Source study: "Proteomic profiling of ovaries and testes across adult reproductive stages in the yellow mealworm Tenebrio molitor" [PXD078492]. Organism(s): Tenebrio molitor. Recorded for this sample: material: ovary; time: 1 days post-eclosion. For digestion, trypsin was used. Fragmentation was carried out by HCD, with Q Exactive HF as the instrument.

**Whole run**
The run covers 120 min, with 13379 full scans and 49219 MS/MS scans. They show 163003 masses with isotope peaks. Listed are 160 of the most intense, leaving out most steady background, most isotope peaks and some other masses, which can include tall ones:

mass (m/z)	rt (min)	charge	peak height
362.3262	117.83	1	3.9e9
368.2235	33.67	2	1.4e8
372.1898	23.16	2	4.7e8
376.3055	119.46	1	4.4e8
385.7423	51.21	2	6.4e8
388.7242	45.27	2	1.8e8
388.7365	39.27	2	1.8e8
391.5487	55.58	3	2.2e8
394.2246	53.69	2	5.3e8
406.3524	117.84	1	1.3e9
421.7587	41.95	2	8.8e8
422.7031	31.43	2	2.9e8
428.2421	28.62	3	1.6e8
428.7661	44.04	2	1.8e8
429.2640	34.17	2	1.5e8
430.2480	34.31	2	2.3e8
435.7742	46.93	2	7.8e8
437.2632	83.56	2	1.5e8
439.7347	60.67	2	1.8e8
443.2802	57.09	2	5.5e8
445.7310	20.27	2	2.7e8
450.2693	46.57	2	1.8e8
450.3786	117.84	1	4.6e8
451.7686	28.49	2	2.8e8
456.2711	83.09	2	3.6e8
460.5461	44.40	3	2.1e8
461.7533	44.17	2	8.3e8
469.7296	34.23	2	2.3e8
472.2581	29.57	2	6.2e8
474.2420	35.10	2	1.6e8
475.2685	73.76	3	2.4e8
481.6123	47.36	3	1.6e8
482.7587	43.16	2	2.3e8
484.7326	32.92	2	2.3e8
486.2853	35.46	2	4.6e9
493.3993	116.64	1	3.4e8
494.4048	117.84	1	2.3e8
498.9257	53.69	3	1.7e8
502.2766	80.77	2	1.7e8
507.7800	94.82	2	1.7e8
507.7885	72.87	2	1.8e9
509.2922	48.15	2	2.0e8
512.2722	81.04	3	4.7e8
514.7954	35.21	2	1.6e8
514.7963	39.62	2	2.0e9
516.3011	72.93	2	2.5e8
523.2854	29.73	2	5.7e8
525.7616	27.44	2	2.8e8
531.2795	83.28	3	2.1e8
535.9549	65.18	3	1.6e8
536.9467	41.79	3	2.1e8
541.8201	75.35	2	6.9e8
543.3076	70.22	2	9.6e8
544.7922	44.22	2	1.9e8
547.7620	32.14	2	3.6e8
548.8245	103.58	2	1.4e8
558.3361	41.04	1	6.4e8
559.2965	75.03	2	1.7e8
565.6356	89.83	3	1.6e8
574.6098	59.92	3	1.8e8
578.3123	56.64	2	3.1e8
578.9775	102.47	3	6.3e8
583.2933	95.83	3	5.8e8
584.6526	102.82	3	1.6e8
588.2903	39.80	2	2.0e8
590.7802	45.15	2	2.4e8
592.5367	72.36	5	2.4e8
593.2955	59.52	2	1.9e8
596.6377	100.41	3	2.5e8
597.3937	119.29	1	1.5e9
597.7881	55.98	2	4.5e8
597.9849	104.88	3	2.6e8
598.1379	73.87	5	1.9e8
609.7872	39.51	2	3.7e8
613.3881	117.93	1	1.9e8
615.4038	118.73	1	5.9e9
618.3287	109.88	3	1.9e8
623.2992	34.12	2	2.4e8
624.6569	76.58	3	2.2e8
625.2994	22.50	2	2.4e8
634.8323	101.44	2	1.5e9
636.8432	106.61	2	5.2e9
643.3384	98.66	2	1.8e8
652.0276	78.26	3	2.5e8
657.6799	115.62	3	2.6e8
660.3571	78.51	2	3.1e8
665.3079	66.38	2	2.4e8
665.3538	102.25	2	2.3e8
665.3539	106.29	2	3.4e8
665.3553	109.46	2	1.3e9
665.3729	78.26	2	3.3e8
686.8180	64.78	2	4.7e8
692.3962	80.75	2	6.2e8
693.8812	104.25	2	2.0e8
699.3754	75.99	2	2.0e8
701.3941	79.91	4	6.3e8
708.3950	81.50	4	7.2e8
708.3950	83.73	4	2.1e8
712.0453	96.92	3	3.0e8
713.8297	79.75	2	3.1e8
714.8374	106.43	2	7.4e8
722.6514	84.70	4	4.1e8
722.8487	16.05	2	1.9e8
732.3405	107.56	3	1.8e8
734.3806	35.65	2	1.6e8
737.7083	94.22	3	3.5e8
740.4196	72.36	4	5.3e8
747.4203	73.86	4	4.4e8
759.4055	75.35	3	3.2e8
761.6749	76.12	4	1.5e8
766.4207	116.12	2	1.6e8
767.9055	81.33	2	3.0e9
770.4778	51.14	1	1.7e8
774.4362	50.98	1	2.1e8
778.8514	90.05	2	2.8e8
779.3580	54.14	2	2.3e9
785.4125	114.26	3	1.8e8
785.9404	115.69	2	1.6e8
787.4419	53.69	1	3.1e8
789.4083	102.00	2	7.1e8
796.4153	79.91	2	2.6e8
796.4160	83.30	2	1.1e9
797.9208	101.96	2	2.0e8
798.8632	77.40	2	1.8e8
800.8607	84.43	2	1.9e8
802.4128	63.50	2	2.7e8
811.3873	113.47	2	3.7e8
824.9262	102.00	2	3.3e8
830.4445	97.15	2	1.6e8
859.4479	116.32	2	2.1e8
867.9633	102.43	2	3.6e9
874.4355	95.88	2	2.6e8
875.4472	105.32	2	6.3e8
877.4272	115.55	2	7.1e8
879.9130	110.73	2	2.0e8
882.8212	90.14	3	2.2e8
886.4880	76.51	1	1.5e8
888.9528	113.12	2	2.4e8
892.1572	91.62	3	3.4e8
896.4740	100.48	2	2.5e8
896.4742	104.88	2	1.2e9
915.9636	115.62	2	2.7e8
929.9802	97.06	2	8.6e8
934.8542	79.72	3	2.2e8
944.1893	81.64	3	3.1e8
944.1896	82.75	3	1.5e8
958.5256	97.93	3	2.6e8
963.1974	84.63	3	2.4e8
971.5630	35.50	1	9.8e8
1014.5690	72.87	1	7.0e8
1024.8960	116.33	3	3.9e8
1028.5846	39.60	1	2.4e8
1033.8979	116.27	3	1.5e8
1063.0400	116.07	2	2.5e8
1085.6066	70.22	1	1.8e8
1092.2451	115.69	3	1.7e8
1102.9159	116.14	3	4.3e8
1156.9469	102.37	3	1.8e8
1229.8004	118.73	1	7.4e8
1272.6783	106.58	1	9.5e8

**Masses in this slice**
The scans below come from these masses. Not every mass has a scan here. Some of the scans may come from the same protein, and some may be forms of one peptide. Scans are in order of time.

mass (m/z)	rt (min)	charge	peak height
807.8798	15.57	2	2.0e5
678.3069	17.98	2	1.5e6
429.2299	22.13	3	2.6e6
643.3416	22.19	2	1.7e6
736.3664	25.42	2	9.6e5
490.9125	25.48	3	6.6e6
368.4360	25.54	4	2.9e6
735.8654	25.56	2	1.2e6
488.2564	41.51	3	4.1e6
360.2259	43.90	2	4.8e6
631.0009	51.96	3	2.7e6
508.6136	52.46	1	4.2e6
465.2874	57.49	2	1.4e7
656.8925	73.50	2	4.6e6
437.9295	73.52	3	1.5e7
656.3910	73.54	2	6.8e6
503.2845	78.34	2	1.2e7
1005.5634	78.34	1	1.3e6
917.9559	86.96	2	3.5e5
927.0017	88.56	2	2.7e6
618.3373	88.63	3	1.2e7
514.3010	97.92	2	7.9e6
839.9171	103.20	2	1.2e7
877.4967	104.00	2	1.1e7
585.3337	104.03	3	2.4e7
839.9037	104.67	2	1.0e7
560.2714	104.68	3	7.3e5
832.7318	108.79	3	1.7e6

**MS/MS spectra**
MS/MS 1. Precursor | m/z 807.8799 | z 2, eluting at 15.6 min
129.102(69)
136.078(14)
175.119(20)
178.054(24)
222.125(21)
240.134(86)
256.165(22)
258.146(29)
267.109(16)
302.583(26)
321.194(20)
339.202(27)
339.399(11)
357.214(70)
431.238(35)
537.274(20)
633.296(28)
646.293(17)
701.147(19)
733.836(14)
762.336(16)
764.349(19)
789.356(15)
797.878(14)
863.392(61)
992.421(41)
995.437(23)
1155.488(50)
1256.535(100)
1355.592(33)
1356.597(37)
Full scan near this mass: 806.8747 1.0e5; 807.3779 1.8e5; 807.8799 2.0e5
Interpretation: EKVTYETESDQQR with an M+2 precursor
Estimated confidence: near certain
What each peak is: 136.078 (imm(Y)), 175.119 (y1), 240.134 (b2-H2O), 258.146 (b2), 339.202 (b3-H2O), 357.214 (b3), 431.238 (y3), 633.296 (y5), 733.836 (y12-NH3++), 762.336 (y6), 797.878 (precursor-H2O++), 863.392 (y7), 992.421 (y8), 1155.488 (y9), 1256.535 (y10), 1355.592 (y11), 1356.597 (y11 M+1)

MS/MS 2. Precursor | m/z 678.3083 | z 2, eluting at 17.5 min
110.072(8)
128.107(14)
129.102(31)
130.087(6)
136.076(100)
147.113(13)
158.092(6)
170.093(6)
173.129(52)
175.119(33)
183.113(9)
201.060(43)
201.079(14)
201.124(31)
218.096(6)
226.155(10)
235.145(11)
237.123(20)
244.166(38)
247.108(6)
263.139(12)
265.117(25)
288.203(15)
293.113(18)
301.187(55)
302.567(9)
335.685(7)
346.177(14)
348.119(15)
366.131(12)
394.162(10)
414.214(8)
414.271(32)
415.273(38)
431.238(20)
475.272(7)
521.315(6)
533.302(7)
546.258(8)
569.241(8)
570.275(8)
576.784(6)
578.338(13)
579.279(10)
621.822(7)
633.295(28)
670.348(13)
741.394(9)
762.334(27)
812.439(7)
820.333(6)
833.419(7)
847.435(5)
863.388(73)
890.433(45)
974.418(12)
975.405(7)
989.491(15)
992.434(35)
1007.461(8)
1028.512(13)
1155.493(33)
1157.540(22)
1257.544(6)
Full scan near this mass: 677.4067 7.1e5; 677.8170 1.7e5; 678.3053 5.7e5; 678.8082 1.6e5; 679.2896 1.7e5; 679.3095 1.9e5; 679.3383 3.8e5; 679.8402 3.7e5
Interpretation: VTYETESDQQR
Estimated confidence: near certain
What each peak is: 136.076 (imm(Y)), 158.092 (y1-NH3), 173.129 (a2), 175.119 (y1), 183.113 (b2-H2O), 201.124 (b2), 237.123 (internal TY-CO), 247.108 (internal TY-H2O), 265.117 (internal TY), 293.113 (internal YE), 346.177 (b3-H2O), 394.162 (internal TYE), 414.214 (y3-NH3), 431.238 (y3), 546.258 (y4), 569.241 (y9-H2O++), 633.295 (y5), 762.334 (y6), 863.388 (y7), 974.418 (y8-H2O), 975.405 (y8-NH3), 992.434 (y8), 1155.493 (y9)

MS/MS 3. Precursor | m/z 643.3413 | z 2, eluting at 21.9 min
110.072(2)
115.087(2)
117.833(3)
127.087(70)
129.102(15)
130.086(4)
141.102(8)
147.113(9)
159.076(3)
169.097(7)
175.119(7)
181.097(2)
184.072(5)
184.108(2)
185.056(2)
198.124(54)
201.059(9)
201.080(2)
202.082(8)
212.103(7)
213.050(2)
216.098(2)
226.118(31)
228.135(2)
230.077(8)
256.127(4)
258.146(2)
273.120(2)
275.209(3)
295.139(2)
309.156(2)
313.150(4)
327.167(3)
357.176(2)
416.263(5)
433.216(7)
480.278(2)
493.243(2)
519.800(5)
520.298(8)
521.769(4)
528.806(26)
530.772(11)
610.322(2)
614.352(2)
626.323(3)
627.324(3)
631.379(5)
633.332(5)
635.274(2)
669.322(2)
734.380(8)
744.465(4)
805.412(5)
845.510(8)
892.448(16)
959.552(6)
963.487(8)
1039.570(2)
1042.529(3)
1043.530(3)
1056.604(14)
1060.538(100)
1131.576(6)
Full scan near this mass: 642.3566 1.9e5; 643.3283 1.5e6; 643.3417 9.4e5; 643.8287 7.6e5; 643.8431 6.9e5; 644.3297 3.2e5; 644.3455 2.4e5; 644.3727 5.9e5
Interpretation: NDPNTINELKK
Estimated confidence: near certain
What each peak is: 129.102 (y1-H2O), 130.086 (y1-NH3), 147.113 (y1), 202.082 (a2), 213.050 (b2-NH3), 230.077 (b2), 275.209 (y2), 295.139 (internal PNT-H2O), 313.150 (internal PNT), 357.176 (internal INE), 480.278 (y8++), 519.800 (y9-H2O++), 520.298 (y9-NH3++), 528.806 (y9++), 614.352 (y5-NH3), 631.379 (y5), 669.322 (internal PNTINE), 744.465 (y6), 845.510 (y7), 959.552 (y8), 1039.570 (y9-NH3), 1056.604 (y9)

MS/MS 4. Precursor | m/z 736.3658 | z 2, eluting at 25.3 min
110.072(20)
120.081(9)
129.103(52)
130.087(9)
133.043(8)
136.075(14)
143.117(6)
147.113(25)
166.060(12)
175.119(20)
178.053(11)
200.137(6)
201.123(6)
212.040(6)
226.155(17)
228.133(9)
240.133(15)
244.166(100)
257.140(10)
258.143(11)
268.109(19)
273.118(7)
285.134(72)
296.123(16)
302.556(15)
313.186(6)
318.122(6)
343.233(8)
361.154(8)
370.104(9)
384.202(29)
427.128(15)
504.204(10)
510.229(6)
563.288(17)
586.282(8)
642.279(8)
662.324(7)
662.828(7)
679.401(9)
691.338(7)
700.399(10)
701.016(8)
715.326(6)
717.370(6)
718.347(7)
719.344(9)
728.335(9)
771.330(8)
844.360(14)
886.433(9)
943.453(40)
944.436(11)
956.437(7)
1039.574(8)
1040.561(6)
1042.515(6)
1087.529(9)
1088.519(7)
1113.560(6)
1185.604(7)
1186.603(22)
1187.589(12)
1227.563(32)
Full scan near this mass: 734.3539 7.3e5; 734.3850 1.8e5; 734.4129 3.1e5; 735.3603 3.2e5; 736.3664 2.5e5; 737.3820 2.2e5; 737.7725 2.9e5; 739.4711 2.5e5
Interpretation: FHVEEEGKGVDPK with an M+1 precursor
Estimated confidence: near certain
What each peak is: 110.072 (imm(H)), 120.081 (imm(F)), 129.103 (y1-H2O), 130.087 (y1-NH3), 147.113 (y1), 226.155 (y2-H2O), 244.166 (y2), 257.140 (a2), 285.134 (b2), 313.186 (y6-H2O++), 384.202 (b3), 642.279 (b5), 662.324 (y12++), 662.828 (y12++ M+1), 700.399 (y7), 771.330 (b6), 956.437 (b8), 1087.529 (y10), 1186.603 (y11), 1227.563 (b11)

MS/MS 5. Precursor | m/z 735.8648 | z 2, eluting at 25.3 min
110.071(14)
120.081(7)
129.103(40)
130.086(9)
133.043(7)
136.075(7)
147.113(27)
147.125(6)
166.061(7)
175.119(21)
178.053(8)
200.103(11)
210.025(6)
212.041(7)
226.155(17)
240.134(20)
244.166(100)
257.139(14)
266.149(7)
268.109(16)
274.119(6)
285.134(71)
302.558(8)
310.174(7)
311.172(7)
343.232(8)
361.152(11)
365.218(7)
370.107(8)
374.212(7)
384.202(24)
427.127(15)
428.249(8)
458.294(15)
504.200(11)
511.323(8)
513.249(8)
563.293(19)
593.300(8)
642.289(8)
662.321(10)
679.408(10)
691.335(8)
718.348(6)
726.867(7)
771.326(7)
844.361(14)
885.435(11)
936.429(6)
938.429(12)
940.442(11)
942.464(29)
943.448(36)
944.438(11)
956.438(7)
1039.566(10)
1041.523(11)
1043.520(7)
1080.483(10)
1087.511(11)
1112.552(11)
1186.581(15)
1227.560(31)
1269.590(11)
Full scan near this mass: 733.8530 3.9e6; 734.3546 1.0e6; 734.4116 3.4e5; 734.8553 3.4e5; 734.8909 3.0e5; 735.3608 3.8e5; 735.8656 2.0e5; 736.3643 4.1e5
Interpretation: FHVEEEGKGVDPK
Estimated confidence: near certain
What each peak is: 110.071 (imm(H)), 120.081 (imm(F)), 129.103 (y1-H2O), 130.086 (y1-NH3), 147.113 (y1), 226.155 (y2-H2O), 244.166 (y2), 257.139 (a2), 285.134 (b2), 384.202 (b3), 513.249 (b4), 642.289 (b5), 662.321 (y12++), 726.867 (precursor-H2O++), 771.326 (b6), 938.429 (b8-H2O), 956.438 (b8), 1087.511 (y10), 1112.552 (b10), 1186.581 (y11), 1227.560 (b11)

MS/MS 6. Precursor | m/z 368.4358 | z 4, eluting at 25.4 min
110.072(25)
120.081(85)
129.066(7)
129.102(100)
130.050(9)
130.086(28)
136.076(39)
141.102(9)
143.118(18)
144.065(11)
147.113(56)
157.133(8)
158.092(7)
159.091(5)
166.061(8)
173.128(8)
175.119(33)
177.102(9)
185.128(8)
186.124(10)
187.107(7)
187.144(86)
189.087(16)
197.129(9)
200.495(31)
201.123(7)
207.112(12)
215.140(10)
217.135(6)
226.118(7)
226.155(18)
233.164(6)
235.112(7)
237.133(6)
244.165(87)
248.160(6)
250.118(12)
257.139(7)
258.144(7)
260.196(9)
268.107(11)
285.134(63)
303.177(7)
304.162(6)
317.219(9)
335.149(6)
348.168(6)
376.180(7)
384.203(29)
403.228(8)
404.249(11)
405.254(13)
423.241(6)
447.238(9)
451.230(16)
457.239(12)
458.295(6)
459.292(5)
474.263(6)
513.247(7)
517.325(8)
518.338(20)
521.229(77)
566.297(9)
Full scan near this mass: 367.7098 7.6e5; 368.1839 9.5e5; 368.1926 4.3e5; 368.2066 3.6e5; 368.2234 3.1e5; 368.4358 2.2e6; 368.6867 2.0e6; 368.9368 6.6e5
Same neutral mass as scan 5, in a different charge state and at about the same time. Recurring here: scan 5's b2, b3, b4, y1 and y2.
Interpretation: FHVEEEGKGVDPK
Estimated confidence: near certain
What each peak is: 110.072 (imm(H)), 120.081 (imm(F)), 129.102 (y1-H2O), 130.086 (y1-NH3), 147.113 (y1), 226.155 (y2-H2O), 244.165 (y2), 257.139 (a2), 258.144 (y5++), 285.134 (b2), 384.203 (b3), 513.247 (b4)

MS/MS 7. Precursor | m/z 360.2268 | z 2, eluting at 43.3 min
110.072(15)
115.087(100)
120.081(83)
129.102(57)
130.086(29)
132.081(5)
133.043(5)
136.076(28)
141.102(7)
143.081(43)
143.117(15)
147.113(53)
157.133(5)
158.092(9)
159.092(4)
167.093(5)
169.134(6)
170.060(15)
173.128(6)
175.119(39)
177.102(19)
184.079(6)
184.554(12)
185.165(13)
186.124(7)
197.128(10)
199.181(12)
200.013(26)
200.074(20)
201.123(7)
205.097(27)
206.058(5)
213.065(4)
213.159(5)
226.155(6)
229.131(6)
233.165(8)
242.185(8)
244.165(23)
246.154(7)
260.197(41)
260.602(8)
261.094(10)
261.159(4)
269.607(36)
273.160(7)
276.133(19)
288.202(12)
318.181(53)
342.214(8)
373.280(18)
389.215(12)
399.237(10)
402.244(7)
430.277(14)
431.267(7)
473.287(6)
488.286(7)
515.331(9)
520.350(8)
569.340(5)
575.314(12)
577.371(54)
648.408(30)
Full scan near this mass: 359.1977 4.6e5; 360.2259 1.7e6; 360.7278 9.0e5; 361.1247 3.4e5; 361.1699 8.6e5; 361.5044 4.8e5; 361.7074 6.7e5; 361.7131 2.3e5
Interpretation: AAGFLLK
Estimated confidence: near certain
What each peak is: 115.087 (a2), 120.081 (imm(F)), 129.102 (y1-H2O), 130.086 (y1-NH3), 143.081 (b2), 147.113 (y1), 242.185 (y2-H2O), 260.197 (y2), 276.133 (internal AGF), 318.181 (internal GFL), 373.280 (y3), 389.215 (internal AGFL), 431.267 (internal GFLL), 520.350 (y4), 577.371 (y5), 648.408 (y6)

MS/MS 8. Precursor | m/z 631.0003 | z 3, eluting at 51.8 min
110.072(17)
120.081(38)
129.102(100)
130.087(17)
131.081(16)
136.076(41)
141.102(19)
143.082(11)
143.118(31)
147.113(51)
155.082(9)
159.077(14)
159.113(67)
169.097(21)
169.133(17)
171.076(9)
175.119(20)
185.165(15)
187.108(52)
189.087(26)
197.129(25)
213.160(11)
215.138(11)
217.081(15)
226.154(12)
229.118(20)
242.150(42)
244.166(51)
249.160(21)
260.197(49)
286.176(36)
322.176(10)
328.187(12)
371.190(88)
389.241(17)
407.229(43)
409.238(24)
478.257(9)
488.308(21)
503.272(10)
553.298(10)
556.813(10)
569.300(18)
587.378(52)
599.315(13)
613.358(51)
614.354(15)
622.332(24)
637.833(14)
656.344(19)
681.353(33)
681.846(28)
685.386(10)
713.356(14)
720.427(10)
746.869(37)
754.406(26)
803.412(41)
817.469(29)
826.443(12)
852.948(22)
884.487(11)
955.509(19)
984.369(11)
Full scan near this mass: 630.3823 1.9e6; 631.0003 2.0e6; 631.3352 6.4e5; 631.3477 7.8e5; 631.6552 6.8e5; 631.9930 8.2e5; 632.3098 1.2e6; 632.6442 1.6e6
Interpretation: SVVLMSHLGRPDGSPNPK
Estimated confidence: near certain
What each peak is: 110.072 (imm(H)), 129.102 (y1-H2O), 130.087 (y1-NH3), 147.113 (y1), 159.113 (a2), 169.097 (b2-H2O), 187.108 (b2), 226.154 (y2-H2O), 244.166 (y2), 286.176 (b3), 569.300 (y11++), 599.315 (y6), 637.833 (y12++), 681.353 (y13++), 746.869 (y14++), 803.412 (y15++), 852.948 (y16++)

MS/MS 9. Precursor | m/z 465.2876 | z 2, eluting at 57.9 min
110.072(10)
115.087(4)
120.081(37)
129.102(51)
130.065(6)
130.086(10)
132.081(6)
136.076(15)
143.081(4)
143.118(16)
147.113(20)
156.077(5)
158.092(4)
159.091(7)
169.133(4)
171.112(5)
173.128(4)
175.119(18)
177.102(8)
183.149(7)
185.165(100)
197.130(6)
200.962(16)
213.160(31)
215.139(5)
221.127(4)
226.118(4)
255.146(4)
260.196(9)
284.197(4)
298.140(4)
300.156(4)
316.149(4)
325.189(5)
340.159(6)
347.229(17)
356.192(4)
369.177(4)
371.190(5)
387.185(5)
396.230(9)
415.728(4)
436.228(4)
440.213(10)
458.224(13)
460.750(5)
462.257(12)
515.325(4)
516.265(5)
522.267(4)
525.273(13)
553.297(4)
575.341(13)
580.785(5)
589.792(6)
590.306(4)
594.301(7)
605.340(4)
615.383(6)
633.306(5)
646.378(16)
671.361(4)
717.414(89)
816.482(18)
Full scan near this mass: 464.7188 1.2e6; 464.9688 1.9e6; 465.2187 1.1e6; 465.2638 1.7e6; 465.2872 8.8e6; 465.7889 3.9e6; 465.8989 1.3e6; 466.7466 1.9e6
Interpretation: IVAALDSIK
Estimated confidence: near certain
What each peak is: 115.087 (internal AA-CO), 129.102 (y1-H2O), 130.086 (y1-NH3), 143.081 (internal AA), 143.118 (internal VA-CO), 147.113 (y1), 171.112 (internal VA), 185.165 (a2), 213.160 (b2), 260.196 (y2), 284.197 (b3), 298.140 (internal LDS-H2O), 300.156 (internal ALD), 316.149 (internal LDS), 347.229 (y3), 371.190 (internal AALD), 387.185 (internal ALDS), 462.257 (y4), 575.341 (y5), 646.378 (y6), 717.414 (y7), 816.482 (y8)

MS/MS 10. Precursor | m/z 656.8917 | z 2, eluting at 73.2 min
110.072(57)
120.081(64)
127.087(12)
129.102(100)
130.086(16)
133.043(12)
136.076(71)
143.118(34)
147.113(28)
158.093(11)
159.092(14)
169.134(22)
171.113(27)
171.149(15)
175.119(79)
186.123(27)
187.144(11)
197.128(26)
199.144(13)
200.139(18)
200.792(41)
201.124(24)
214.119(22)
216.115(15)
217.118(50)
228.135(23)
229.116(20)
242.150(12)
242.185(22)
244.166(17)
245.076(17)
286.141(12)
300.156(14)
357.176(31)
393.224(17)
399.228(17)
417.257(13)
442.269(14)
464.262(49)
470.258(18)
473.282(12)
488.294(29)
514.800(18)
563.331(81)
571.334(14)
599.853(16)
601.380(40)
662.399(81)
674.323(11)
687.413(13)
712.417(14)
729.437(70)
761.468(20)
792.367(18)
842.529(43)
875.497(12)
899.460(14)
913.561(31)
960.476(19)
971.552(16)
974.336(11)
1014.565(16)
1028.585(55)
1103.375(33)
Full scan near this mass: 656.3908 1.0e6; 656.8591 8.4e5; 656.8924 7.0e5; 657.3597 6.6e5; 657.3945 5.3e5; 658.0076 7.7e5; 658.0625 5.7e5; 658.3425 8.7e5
Interpretation: LGIDALQLANKR with an M+1 precursor
Estimated confidence: near certain
What each peak is: 143.118 (a2), 158.093 (y1-NH3), 171.113 (b2), 175.119 (y1), 286.141 (internal GID), 300.156 (internal IDA), 357.176 (internal GIDA), 399.228 (b4), 417.257 (y3), 442.269 (a5), 470.258 (b5), 488.294 (y4), 514.800 (y9++), 571.334 (y10++), 599.853 (y11++), 601.380 (y5), 712.417 (y6-NH3), 729.437 (y6), 842.529 (y7), 913.561 (y8), 1028.585 (y9)

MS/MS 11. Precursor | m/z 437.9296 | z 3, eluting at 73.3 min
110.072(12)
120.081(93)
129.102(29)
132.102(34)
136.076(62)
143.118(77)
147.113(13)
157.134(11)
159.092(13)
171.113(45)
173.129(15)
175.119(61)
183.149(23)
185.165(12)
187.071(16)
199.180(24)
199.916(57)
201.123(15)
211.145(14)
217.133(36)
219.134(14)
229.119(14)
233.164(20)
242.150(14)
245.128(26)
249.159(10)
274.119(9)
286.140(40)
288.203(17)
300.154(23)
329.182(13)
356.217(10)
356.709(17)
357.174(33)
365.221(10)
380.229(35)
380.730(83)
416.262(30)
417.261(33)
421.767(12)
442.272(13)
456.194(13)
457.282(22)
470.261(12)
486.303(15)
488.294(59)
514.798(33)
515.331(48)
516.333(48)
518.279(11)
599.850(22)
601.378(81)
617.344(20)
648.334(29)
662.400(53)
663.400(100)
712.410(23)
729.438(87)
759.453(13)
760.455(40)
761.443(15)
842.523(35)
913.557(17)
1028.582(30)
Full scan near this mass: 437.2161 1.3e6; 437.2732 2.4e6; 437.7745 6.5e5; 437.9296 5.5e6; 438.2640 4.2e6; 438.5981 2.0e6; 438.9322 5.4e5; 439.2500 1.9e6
Interpretation: LGIDALQLANKR
Estimated confidence: near certain
What each peak is: 143.118 (a2), 171.113 (b2), 175.119 (y1), 286.140 (internal GID), 300.154 (internal IDA), 356.709 (y6-NH3++), 365.221 (y6++), 417.261 (y3), 421.767 (y7++), 457.282 (y8++), 470.261 (b5), 488.294 (y4), 514.798 (y9++), 599.850 (y11++), 601.378 (y5), 712.410 (y6-NH3), 729.438 (y6), 842.523 (y7), 913.557 (y8), 1028.582 (y9)

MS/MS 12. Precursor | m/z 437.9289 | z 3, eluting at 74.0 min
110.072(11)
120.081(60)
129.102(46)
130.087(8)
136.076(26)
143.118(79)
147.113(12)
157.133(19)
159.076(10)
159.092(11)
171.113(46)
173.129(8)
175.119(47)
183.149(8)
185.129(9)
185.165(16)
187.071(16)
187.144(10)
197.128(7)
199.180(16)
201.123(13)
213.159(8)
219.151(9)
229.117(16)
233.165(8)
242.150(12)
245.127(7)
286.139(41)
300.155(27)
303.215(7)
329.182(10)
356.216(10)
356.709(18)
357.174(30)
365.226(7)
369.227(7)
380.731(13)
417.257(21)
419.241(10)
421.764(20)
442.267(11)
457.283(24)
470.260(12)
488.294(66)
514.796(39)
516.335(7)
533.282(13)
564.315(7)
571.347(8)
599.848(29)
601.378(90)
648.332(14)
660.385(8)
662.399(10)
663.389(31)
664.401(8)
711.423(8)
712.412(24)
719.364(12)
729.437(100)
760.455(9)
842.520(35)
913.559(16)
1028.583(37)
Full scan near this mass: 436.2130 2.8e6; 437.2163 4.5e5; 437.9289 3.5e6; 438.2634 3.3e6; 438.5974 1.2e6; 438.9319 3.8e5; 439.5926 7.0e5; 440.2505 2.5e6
The same precursor as scan 11. Shared peaks include scan 11's y6, y7, y7++, y8, y8++, y9, y9++ and y11++.
Interpretation: LGIDALQLANKR
Estimated confidence: near certain
What each peak is: 143.118 (a2), 157.133 (internal AL-CO), 159.076 (internal DA-CO), 171.113 (b2), 175.119 (y1), 185.129 (internal AL), 187.071 (internal DA), 201.123 (internal ID-CO), 229.117 (internal ID), 242.150 (internal LQ), 286.139 (internal GID), 300.155 (internal IDA), 303.215 (y2), 356.709 (y6-NH3++), 357.174 (internal GIDA), 417.257 (y3), 421.764 (y7++), 442.267 (a5), 457.283 (y8++), 470.260 (b5), 488.294 (y4), 514.796 (y9++), 599.848 (y11++), 601.378 (y5), 712.412 (y6-NH3), 729.437 (y6), 842.520 (y7), 913.559 (y8), 1028.583 (y9)

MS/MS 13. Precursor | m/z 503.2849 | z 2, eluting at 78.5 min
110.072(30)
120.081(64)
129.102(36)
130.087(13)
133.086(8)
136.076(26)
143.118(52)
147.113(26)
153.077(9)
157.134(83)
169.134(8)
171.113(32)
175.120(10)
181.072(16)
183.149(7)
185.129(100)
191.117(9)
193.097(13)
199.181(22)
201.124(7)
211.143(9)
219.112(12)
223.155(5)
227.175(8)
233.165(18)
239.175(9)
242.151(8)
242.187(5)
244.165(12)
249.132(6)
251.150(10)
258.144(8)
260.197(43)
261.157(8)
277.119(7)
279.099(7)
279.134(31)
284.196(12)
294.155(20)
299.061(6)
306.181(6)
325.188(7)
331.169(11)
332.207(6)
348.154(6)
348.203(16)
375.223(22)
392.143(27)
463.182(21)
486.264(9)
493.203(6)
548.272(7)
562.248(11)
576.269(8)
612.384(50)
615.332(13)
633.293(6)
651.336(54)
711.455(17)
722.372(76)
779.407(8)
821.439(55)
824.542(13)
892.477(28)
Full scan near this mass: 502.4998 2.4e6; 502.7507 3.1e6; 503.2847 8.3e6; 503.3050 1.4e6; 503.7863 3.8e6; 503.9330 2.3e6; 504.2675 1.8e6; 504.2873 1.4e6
Interpretation: LAVAFEDLK
Estimated confidence: near certain
What each peak is: 120.081 (imm(F)), 129.102 (y1-H2O), 130.087 (y1-NH3), 143.118 (internal AV-CO), 147.113 (y1), 157.134 (a2), 171.113 (internal AV), 185.129 (b2), 191.117 (internal AF-CO), 219.112 (internal AF), 242.151 (internal AVA), 242.187 (y2-H2O), 260.197 (y2), 277.119 (internal FE), 284.196 (b3), 348.154 (internal AFE), 375.223 (y3), 392.143 (internal FED), 463.182 (internal AFED), 651.336 (y5), 722.372 (y6), 821.439 (y7), 892.477 (y8)

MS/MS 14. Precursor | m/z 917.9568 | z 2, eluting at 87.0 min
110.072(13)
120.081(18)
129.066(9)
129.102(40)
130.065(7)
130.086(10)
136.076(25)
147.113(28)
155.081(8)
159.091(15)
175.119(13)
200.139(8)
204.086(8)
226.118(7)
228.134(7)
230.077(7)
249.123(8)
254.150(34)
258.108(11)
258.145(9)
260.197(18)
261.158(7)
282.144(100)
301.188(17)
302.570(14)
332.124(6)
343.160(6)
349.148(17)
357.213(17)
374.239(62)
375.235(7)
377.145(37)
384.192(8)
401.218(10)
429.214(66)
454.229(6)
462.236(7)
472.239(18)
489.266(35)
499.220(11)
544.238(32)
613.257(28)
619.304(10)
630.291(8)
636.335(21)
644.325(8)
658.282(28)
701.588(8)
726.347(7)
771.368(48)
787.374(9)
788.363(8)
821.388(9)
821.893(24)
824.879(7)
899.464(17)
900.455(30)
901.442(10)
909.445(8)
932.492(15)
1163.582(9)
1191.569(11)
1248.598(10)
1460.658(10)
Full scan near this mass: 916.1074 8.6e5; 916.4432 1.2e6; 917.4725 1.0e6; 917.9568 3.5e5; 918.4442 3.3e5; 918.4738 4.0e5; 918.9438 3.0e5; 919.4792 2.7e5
Interpretation: RDITFLADC[Carbamidomethyl]VGPDVEK
Estimated confidence: likely
What each peak is: 120.081 (imm(F)), 129.102 (y1-H2O), 130.086 (y1-NH3), 147.113 (y1), 258.145 (y2-H2O), 357.213 (y3-H2O), 472.239 (y4-H2O), 644.325 (y6), 771.368 (b14-H2O++), 909.445 (precursor-NH3++), 932.492 (b8), 1163.582 (a10), 1191.569 (b10), 1248.598 (b11), 1460.658 (b13)

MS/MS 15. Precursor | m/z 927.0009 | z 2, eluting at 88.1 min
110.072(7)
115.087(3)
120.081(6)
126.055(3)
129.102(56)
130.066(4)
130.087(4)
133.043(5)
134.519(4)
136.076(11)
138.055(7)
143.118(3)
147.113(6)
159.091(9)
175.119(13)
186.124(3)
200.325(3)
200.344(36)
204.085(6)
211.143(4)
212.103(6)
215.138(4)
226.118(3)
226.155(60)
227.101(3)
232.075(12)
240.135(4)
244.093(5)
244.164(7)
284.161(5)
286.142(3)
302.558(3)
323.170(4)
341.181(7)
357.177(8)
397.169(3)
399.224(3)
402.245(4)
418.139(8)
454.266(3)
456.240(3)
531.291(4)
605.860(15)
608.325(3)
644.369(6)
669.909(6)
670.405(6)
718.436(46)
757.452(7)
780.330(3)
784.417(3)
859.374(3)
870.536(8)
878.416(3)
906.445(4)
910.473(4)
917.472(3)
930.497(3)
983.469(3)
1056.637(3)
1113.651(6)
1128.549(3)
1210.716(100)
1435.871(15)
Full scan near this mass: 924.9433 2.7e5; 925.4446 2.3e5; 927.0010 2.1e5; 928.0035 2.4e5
Interpretation: AC[Carbamidomethyl]ADPKPGSVILLENLR
Estimated confidence: near certain
What each peak is: 133.043 (imm(C(cam))), 175.119 (y1), 226.155 (internal PK), 232.075 (b2), 244.093 (internal EN), 341.181 (internal DPK), 357.177 (internal LEN), 402.245 (y3), 418.139 (b4), 454.266 (internal PGSVI), 531.291 (y4), 605.860 (y11++), 644.369 (y5), 669.909 (y12++), 670.405 (y12++ M+1), 718.436 (y13++), 757.452 (y6), 780.330 (b8-NH3), 870.536 (y7), 983.469 (b10), 1056.637 (y9), 1113.651 (y10), 1210.716 (y11), 1435.871 (y13)

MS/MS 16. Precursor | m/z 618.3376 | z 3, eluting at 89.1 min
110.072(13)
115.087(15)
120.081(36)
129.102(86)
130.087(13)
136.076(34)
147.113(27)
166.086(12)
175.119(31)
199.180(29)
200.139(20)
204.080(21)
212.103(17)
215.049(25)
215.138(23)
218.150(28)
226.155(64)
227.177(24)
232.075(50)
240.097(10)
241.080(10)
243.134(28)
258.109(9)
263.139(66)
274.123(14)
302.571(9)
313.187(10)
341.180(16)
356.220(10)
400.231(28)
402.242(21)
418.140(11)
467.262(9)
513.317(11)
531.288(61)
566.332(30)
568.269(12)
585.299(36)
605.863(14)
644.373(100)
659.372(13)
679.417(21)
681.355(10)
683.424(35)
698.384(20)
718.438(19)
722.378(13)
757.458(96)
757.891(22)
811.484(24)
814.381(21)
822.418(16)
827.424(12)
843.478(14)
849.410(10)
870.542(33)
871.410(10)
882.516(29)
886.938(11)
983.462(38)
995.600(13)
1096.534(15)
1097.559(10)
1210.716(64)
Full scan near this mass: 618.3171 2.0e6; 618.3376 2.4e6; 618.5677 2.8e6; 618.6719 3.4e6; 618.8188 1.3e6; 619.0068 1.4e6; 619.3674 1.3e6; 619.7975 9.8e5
Same neutral mass as scan 15, at another charge. Recurring here: scan 15's y3, y4, y5, y6, y7, y11, y11++ and y13++.
Interpretation: AC[Carbamidomethyl]ADPKPGSVILLENLR
Estimated confidence: near certain
What each peak is: 175.119 (y1), 204.080 (a2), 232.075 (b2), 341.180 (internal DPK), 356.220 (internal LLE), 402.242 (y3), 418.140 (b4), 467.262 (internal PKPGS), 531.288 (y4), 566.332 (internal PKPGSV), 605.863 (y11++), 644.373 (y5), 718.438 (y13++), 757.458 (y6), 870.542 (y7), 983.462 (b10), 1210.716 (y11)
Probably mixed in: KAQQELEEAEERADLAEQAIAK/4 at m/z 618.32, with 147.113 (y1), 200.139 (b2), 218.150 (y2), 585.299 (b5), 659.372 (y6), 698.384 (b6), 827.424 (b7)

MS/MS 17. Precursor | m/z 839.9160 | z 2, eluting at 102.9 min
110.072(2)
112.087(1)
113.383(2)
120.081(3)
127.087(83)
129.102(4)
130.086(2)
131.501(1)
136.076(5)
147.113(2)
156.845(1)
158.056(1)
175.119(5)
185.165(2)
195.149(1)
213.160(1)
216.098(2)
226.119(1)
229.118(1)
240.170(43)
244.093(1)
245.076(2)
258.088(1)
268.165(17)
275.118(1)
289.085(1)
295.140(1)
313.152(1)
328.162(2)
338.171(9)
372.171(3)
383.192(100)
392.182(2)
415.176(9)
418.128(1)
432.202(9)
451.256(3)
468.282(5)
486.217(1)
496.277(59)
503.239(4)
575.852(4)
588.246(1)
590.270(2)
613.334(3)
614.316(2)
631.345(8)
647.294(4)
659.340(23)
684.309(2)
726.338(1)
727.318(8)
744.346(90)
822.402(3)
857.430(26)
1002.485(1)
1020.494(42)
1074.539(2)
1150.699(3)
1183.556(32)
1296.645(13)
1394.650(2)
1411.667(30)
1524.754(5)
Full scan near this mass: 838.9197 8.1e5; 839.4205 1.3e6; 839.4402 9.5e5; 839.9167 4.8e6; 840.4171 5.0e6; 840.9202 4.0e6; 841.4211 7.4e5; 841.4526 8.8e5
Interpretation: no confident match

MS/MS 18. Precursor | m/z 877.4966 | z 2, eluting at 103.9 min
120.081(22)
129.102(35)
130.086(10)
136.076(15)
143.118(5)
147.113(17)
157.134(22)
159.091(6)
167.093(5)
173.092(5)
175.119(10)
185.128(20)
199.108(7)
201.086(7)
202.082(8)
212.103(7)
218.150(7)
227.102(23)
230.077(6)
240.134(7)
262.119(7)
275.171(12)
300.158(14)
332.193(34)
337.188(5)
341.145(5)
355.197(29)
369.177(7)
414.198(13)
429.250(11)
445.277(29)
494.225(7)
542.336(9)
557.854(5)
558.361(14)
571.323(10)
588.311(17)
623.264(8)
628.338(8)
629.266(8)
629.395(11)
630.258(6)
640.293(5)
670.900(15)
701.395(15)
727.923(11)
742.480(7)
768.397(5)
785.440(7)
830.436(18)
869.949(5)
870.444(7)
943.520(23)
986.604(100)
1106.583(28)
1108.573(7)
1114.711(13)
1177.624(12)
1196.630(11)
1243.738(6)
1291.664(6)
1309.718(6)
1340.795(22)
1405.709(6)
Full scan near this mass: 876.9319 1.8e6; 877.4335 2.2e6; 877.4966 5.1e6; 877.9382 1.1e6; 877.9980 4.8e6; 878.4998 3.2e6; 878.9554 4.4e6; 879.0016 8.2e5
Interpretation: ALDNPEKPFLAILGGAK
Estimated confidence: near certain
What each peak is: 120.081 (imm(F)), 129.102 (y1-H2O), 130.086 (y1-NH3), 147.113 (y1), 157.134 (a2), 185.128 (b2), 199.108 (internal PE-CO), 202.082 (internal DN-CO), 212.103 (internal NP), 218.150 (y2), 227.102 (internal PE), 230.077 (internal DN), 275.171 (y3), 300.158 (b3), 332.193 (y4), 337.188 (internal PEK-H2O), 341.145 (internal NPE), 355.197 (internal PEK), 414.198 (b4), 429.250 (internal PFLA), 445.277 (y5), 494.225 (b5-NH3), 542.336 (internal PFLAI), 557.854 (y11++), 558.361 (y6), 623.264 (b6-NH3), 629.395 (y7), 640.293 (b6), 670.900 (y13++), 727.923 (y14++), 742.480 (y8), 785.440 (y15++), 986.604 (y10), 1108.573 (b10-NH3), 1196.630 (b11), 1243.738 (y12), 1309.718 (b12), 1340.795 (y13)

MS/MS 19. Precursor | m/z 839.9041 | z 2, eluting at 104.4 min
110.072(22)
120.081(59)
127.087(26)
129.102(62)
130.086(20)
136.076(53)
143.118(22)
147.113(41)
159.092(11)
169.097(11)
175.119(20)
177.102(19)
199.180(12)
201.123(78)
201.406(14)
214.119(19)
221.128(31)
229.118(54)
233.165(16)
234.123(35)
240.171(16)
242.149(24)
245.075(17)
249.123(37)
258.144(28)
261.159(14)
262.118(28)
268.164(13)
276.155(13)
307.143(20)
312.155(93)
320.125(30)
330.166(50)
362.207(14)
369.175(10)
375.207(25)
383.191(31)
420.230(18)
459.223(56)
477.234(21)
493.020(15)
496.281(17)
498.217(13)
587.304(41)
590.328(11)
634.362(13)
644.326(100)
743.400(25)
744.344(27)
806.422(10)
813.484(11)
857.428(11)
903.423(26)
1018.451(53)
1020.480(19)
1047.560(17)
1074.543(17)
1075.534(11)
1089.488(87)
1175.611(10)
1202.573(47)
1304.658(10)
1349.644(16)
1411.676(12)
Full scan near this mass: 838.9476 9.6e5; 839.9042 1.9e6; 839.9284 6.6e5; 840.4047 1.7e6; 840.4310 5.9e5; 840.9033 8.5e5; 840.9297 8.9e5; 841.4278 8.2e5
Interpretation: DITFLADC[Carbamidomethyl]VGPDVEK
Estimated confidence: near certain
What each peak is: 120.081 (imm(F)), 129.102 (y1-H2O), 130.086 (y1-NH3), 147.113 (y1), 201.123 (a2), 221.128 (internal TF-CO), 229.118 (b2), 233.165 (internal FL-CO), 249.123 (internal TF), 258.144 (y2-H2O), 261.159 (internal FL), 276.155 (y2), 312.155 (b3-H2O), 330.166 (b3), 362.207 (internal ITF), 369.175 (internal VGPD), 459.223 (b4-H2O), 477.234 (b4), 587.304 (y5), 644.326 (y6), 743.400 (y7), 903.423 (y8), 1018.451 (y9), 1089.488 (y10), 1202.573 (y11), 1349.644 (y12)
Probably mixed in: NFLEQADNITILC[Carbamidomethyl]K/2 at m/z 839.93, with 262.118 (b2), 307.143 (y2), 420.230 (y3), 634.362 (y5), 1175.611 (y10), 1304.658 (y11)

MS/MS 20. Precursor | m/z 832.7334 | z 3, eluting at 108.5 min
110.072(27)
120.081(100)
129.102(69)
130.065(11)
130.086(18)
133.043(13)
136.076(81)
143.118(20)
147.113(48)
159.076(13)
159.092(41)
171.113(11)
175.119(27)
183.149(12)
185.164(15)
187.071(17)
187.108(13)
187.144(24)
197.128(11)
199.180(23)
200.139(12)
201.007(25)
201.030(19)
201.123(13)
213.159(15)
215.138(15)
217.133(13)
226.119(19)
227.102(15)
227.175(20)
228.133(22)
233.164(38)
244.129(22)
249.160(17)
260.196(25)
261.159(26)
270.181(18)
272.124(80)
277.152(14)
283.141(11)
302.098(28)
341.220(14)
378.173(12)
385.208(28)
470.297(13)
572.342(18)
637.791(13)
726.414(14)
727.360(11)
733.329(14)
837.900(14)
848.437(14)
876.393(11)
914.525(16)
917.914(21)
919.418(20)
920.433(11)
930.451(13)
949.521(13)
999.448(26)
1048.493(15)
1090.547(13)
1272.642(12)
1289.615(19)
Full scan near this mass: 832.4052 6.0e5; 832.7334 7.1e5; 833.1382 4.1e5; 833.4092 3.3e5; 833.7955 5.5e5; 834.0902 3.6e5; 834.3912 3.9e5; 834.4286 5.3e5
Interpretation: unassigned

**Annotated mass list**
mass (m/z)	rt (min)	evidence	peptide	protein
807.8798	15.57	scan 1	EKVTYETESDQQR with an M+2 precursor	Tubulin-specific chaperone A (A0A8J6L6D6)
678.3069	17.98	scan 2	VTYETESDQQR	Tubulin-specific chaperone A (A0A8J6L6D6)
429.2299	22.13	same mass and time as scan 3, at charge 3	NDPNTINELKK	Ras-like GTP-binding protein Rho1 (A0A8J6HLJ7)
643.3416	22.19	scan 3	NDPNTINELKK	Ras-like GTP-binding protein Rho1 (A0A8J6HLJ7)
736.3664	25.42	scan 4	FHVEEEGKGVDPK with an M+1 precursor	Phosphoglycerate kinase (A0A8J6HLK6)
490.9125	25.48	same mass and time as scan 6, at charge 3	FHVEEEGKGVDPK	Phosphoglycerate kinase (A0A8J6HLK6)
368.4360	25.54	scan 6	FHVEEEGKGVDPK	Phosphoglycerate kinase (A0A8J6HLK6)
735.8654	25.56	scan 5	FHVEEEGKGVDPK	Phosphoglycerate kinase (A0A8J6HLK6)
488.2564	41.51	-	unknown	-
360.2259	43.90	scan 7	AAGFLLK	Phosphoglycerate kinase (A0A8J6HLK6)
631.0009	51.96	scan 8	SVVLMSHLGRPDGSPNPK	Phosphoglycerate kinase (A0A8J6HLK6)
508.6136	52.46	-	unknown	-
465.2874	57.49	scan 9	IVAALDSIK	Phosphoglycerate kinase (A0A8J6HLK6)
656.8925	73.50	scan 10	LGIDALQLANKR with an M+1 precursor	Phosphoglycerate kinase (A0A8J6HLK6)
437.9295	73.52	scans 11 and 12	LGIDALQLANKR	Phosphoglycerate kinase (A0A8J6HLK6)
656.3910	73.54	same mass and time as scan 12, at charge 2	LGIDALQLANKR	Phosphoglycerate kinase (A0A8J6HLK6)
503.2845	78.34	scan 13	LAVAFEDLK	Tubulin-specific chaperone A (A0A8J6L6D6)
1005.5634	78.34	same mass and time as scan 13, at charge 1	LAVAFEDLK	Tubulin-specific chaperone A (A0A8J6L6D6)
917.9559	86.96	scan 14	RDITFLADC[Carbamidomethyl]VGPDVEK (uncertain)	Phosphoglycerate kinase (A0A8J6HLK6), if the peptide is right
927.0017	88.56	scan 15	AC[Carbamidomethyl]ADPKPGSVILLENLR	Phosphoglycerate kinase (A0A8J6HLK6)
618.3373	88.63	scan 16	AC[Carbamidomethyl]ADPKPGSVILLENLR	Phosphoglycerate kinase (A0A8J6HLK6)
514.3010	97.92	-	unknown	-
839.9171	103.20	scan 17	unknown	-
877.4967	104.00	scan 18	ALDNPEKPFLAILGGAK	Phosphoglycerate kinase (A0A8J6HLK6)
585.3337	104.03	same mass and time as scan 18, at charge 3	ALDNPEKPFLAILGGAK	Phosphoglycerate kinase (A0A8J6HLK6)
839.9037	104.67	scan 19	DITFLADC[Carbamidomethyl]VGPDVEK	Phosphoglycerate kinase (A0A8J6HLK6)
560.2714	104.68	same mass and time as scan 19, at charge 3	DITFLADC[Carbamidomethyl]VGPDVEK	Phosphoglycerate kinase (A0A8J6HLK6)
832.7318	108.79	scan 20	unknown	-

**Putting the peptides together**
- Scans 1, 2 and 13: 3 peptides of Tubulin-specific chaperone A (GEV33_010448, A0A8J6L6D6). These scans cover residues 678-690 and 727-735 of its 1668 residues.
- Scans 4, 5, 6, 7, 8, 9, 10, 11, 12, 15, 16, 18 and 19: 8 peptides of Phosphoglycerate kinase (GEV33_006554, A0A8J6HLK6). These scans cover residues 6-17, 39-47, 56-73, 90-134, 183-189 and 198-214 of its 217 residues. Scan 14 may belong here too.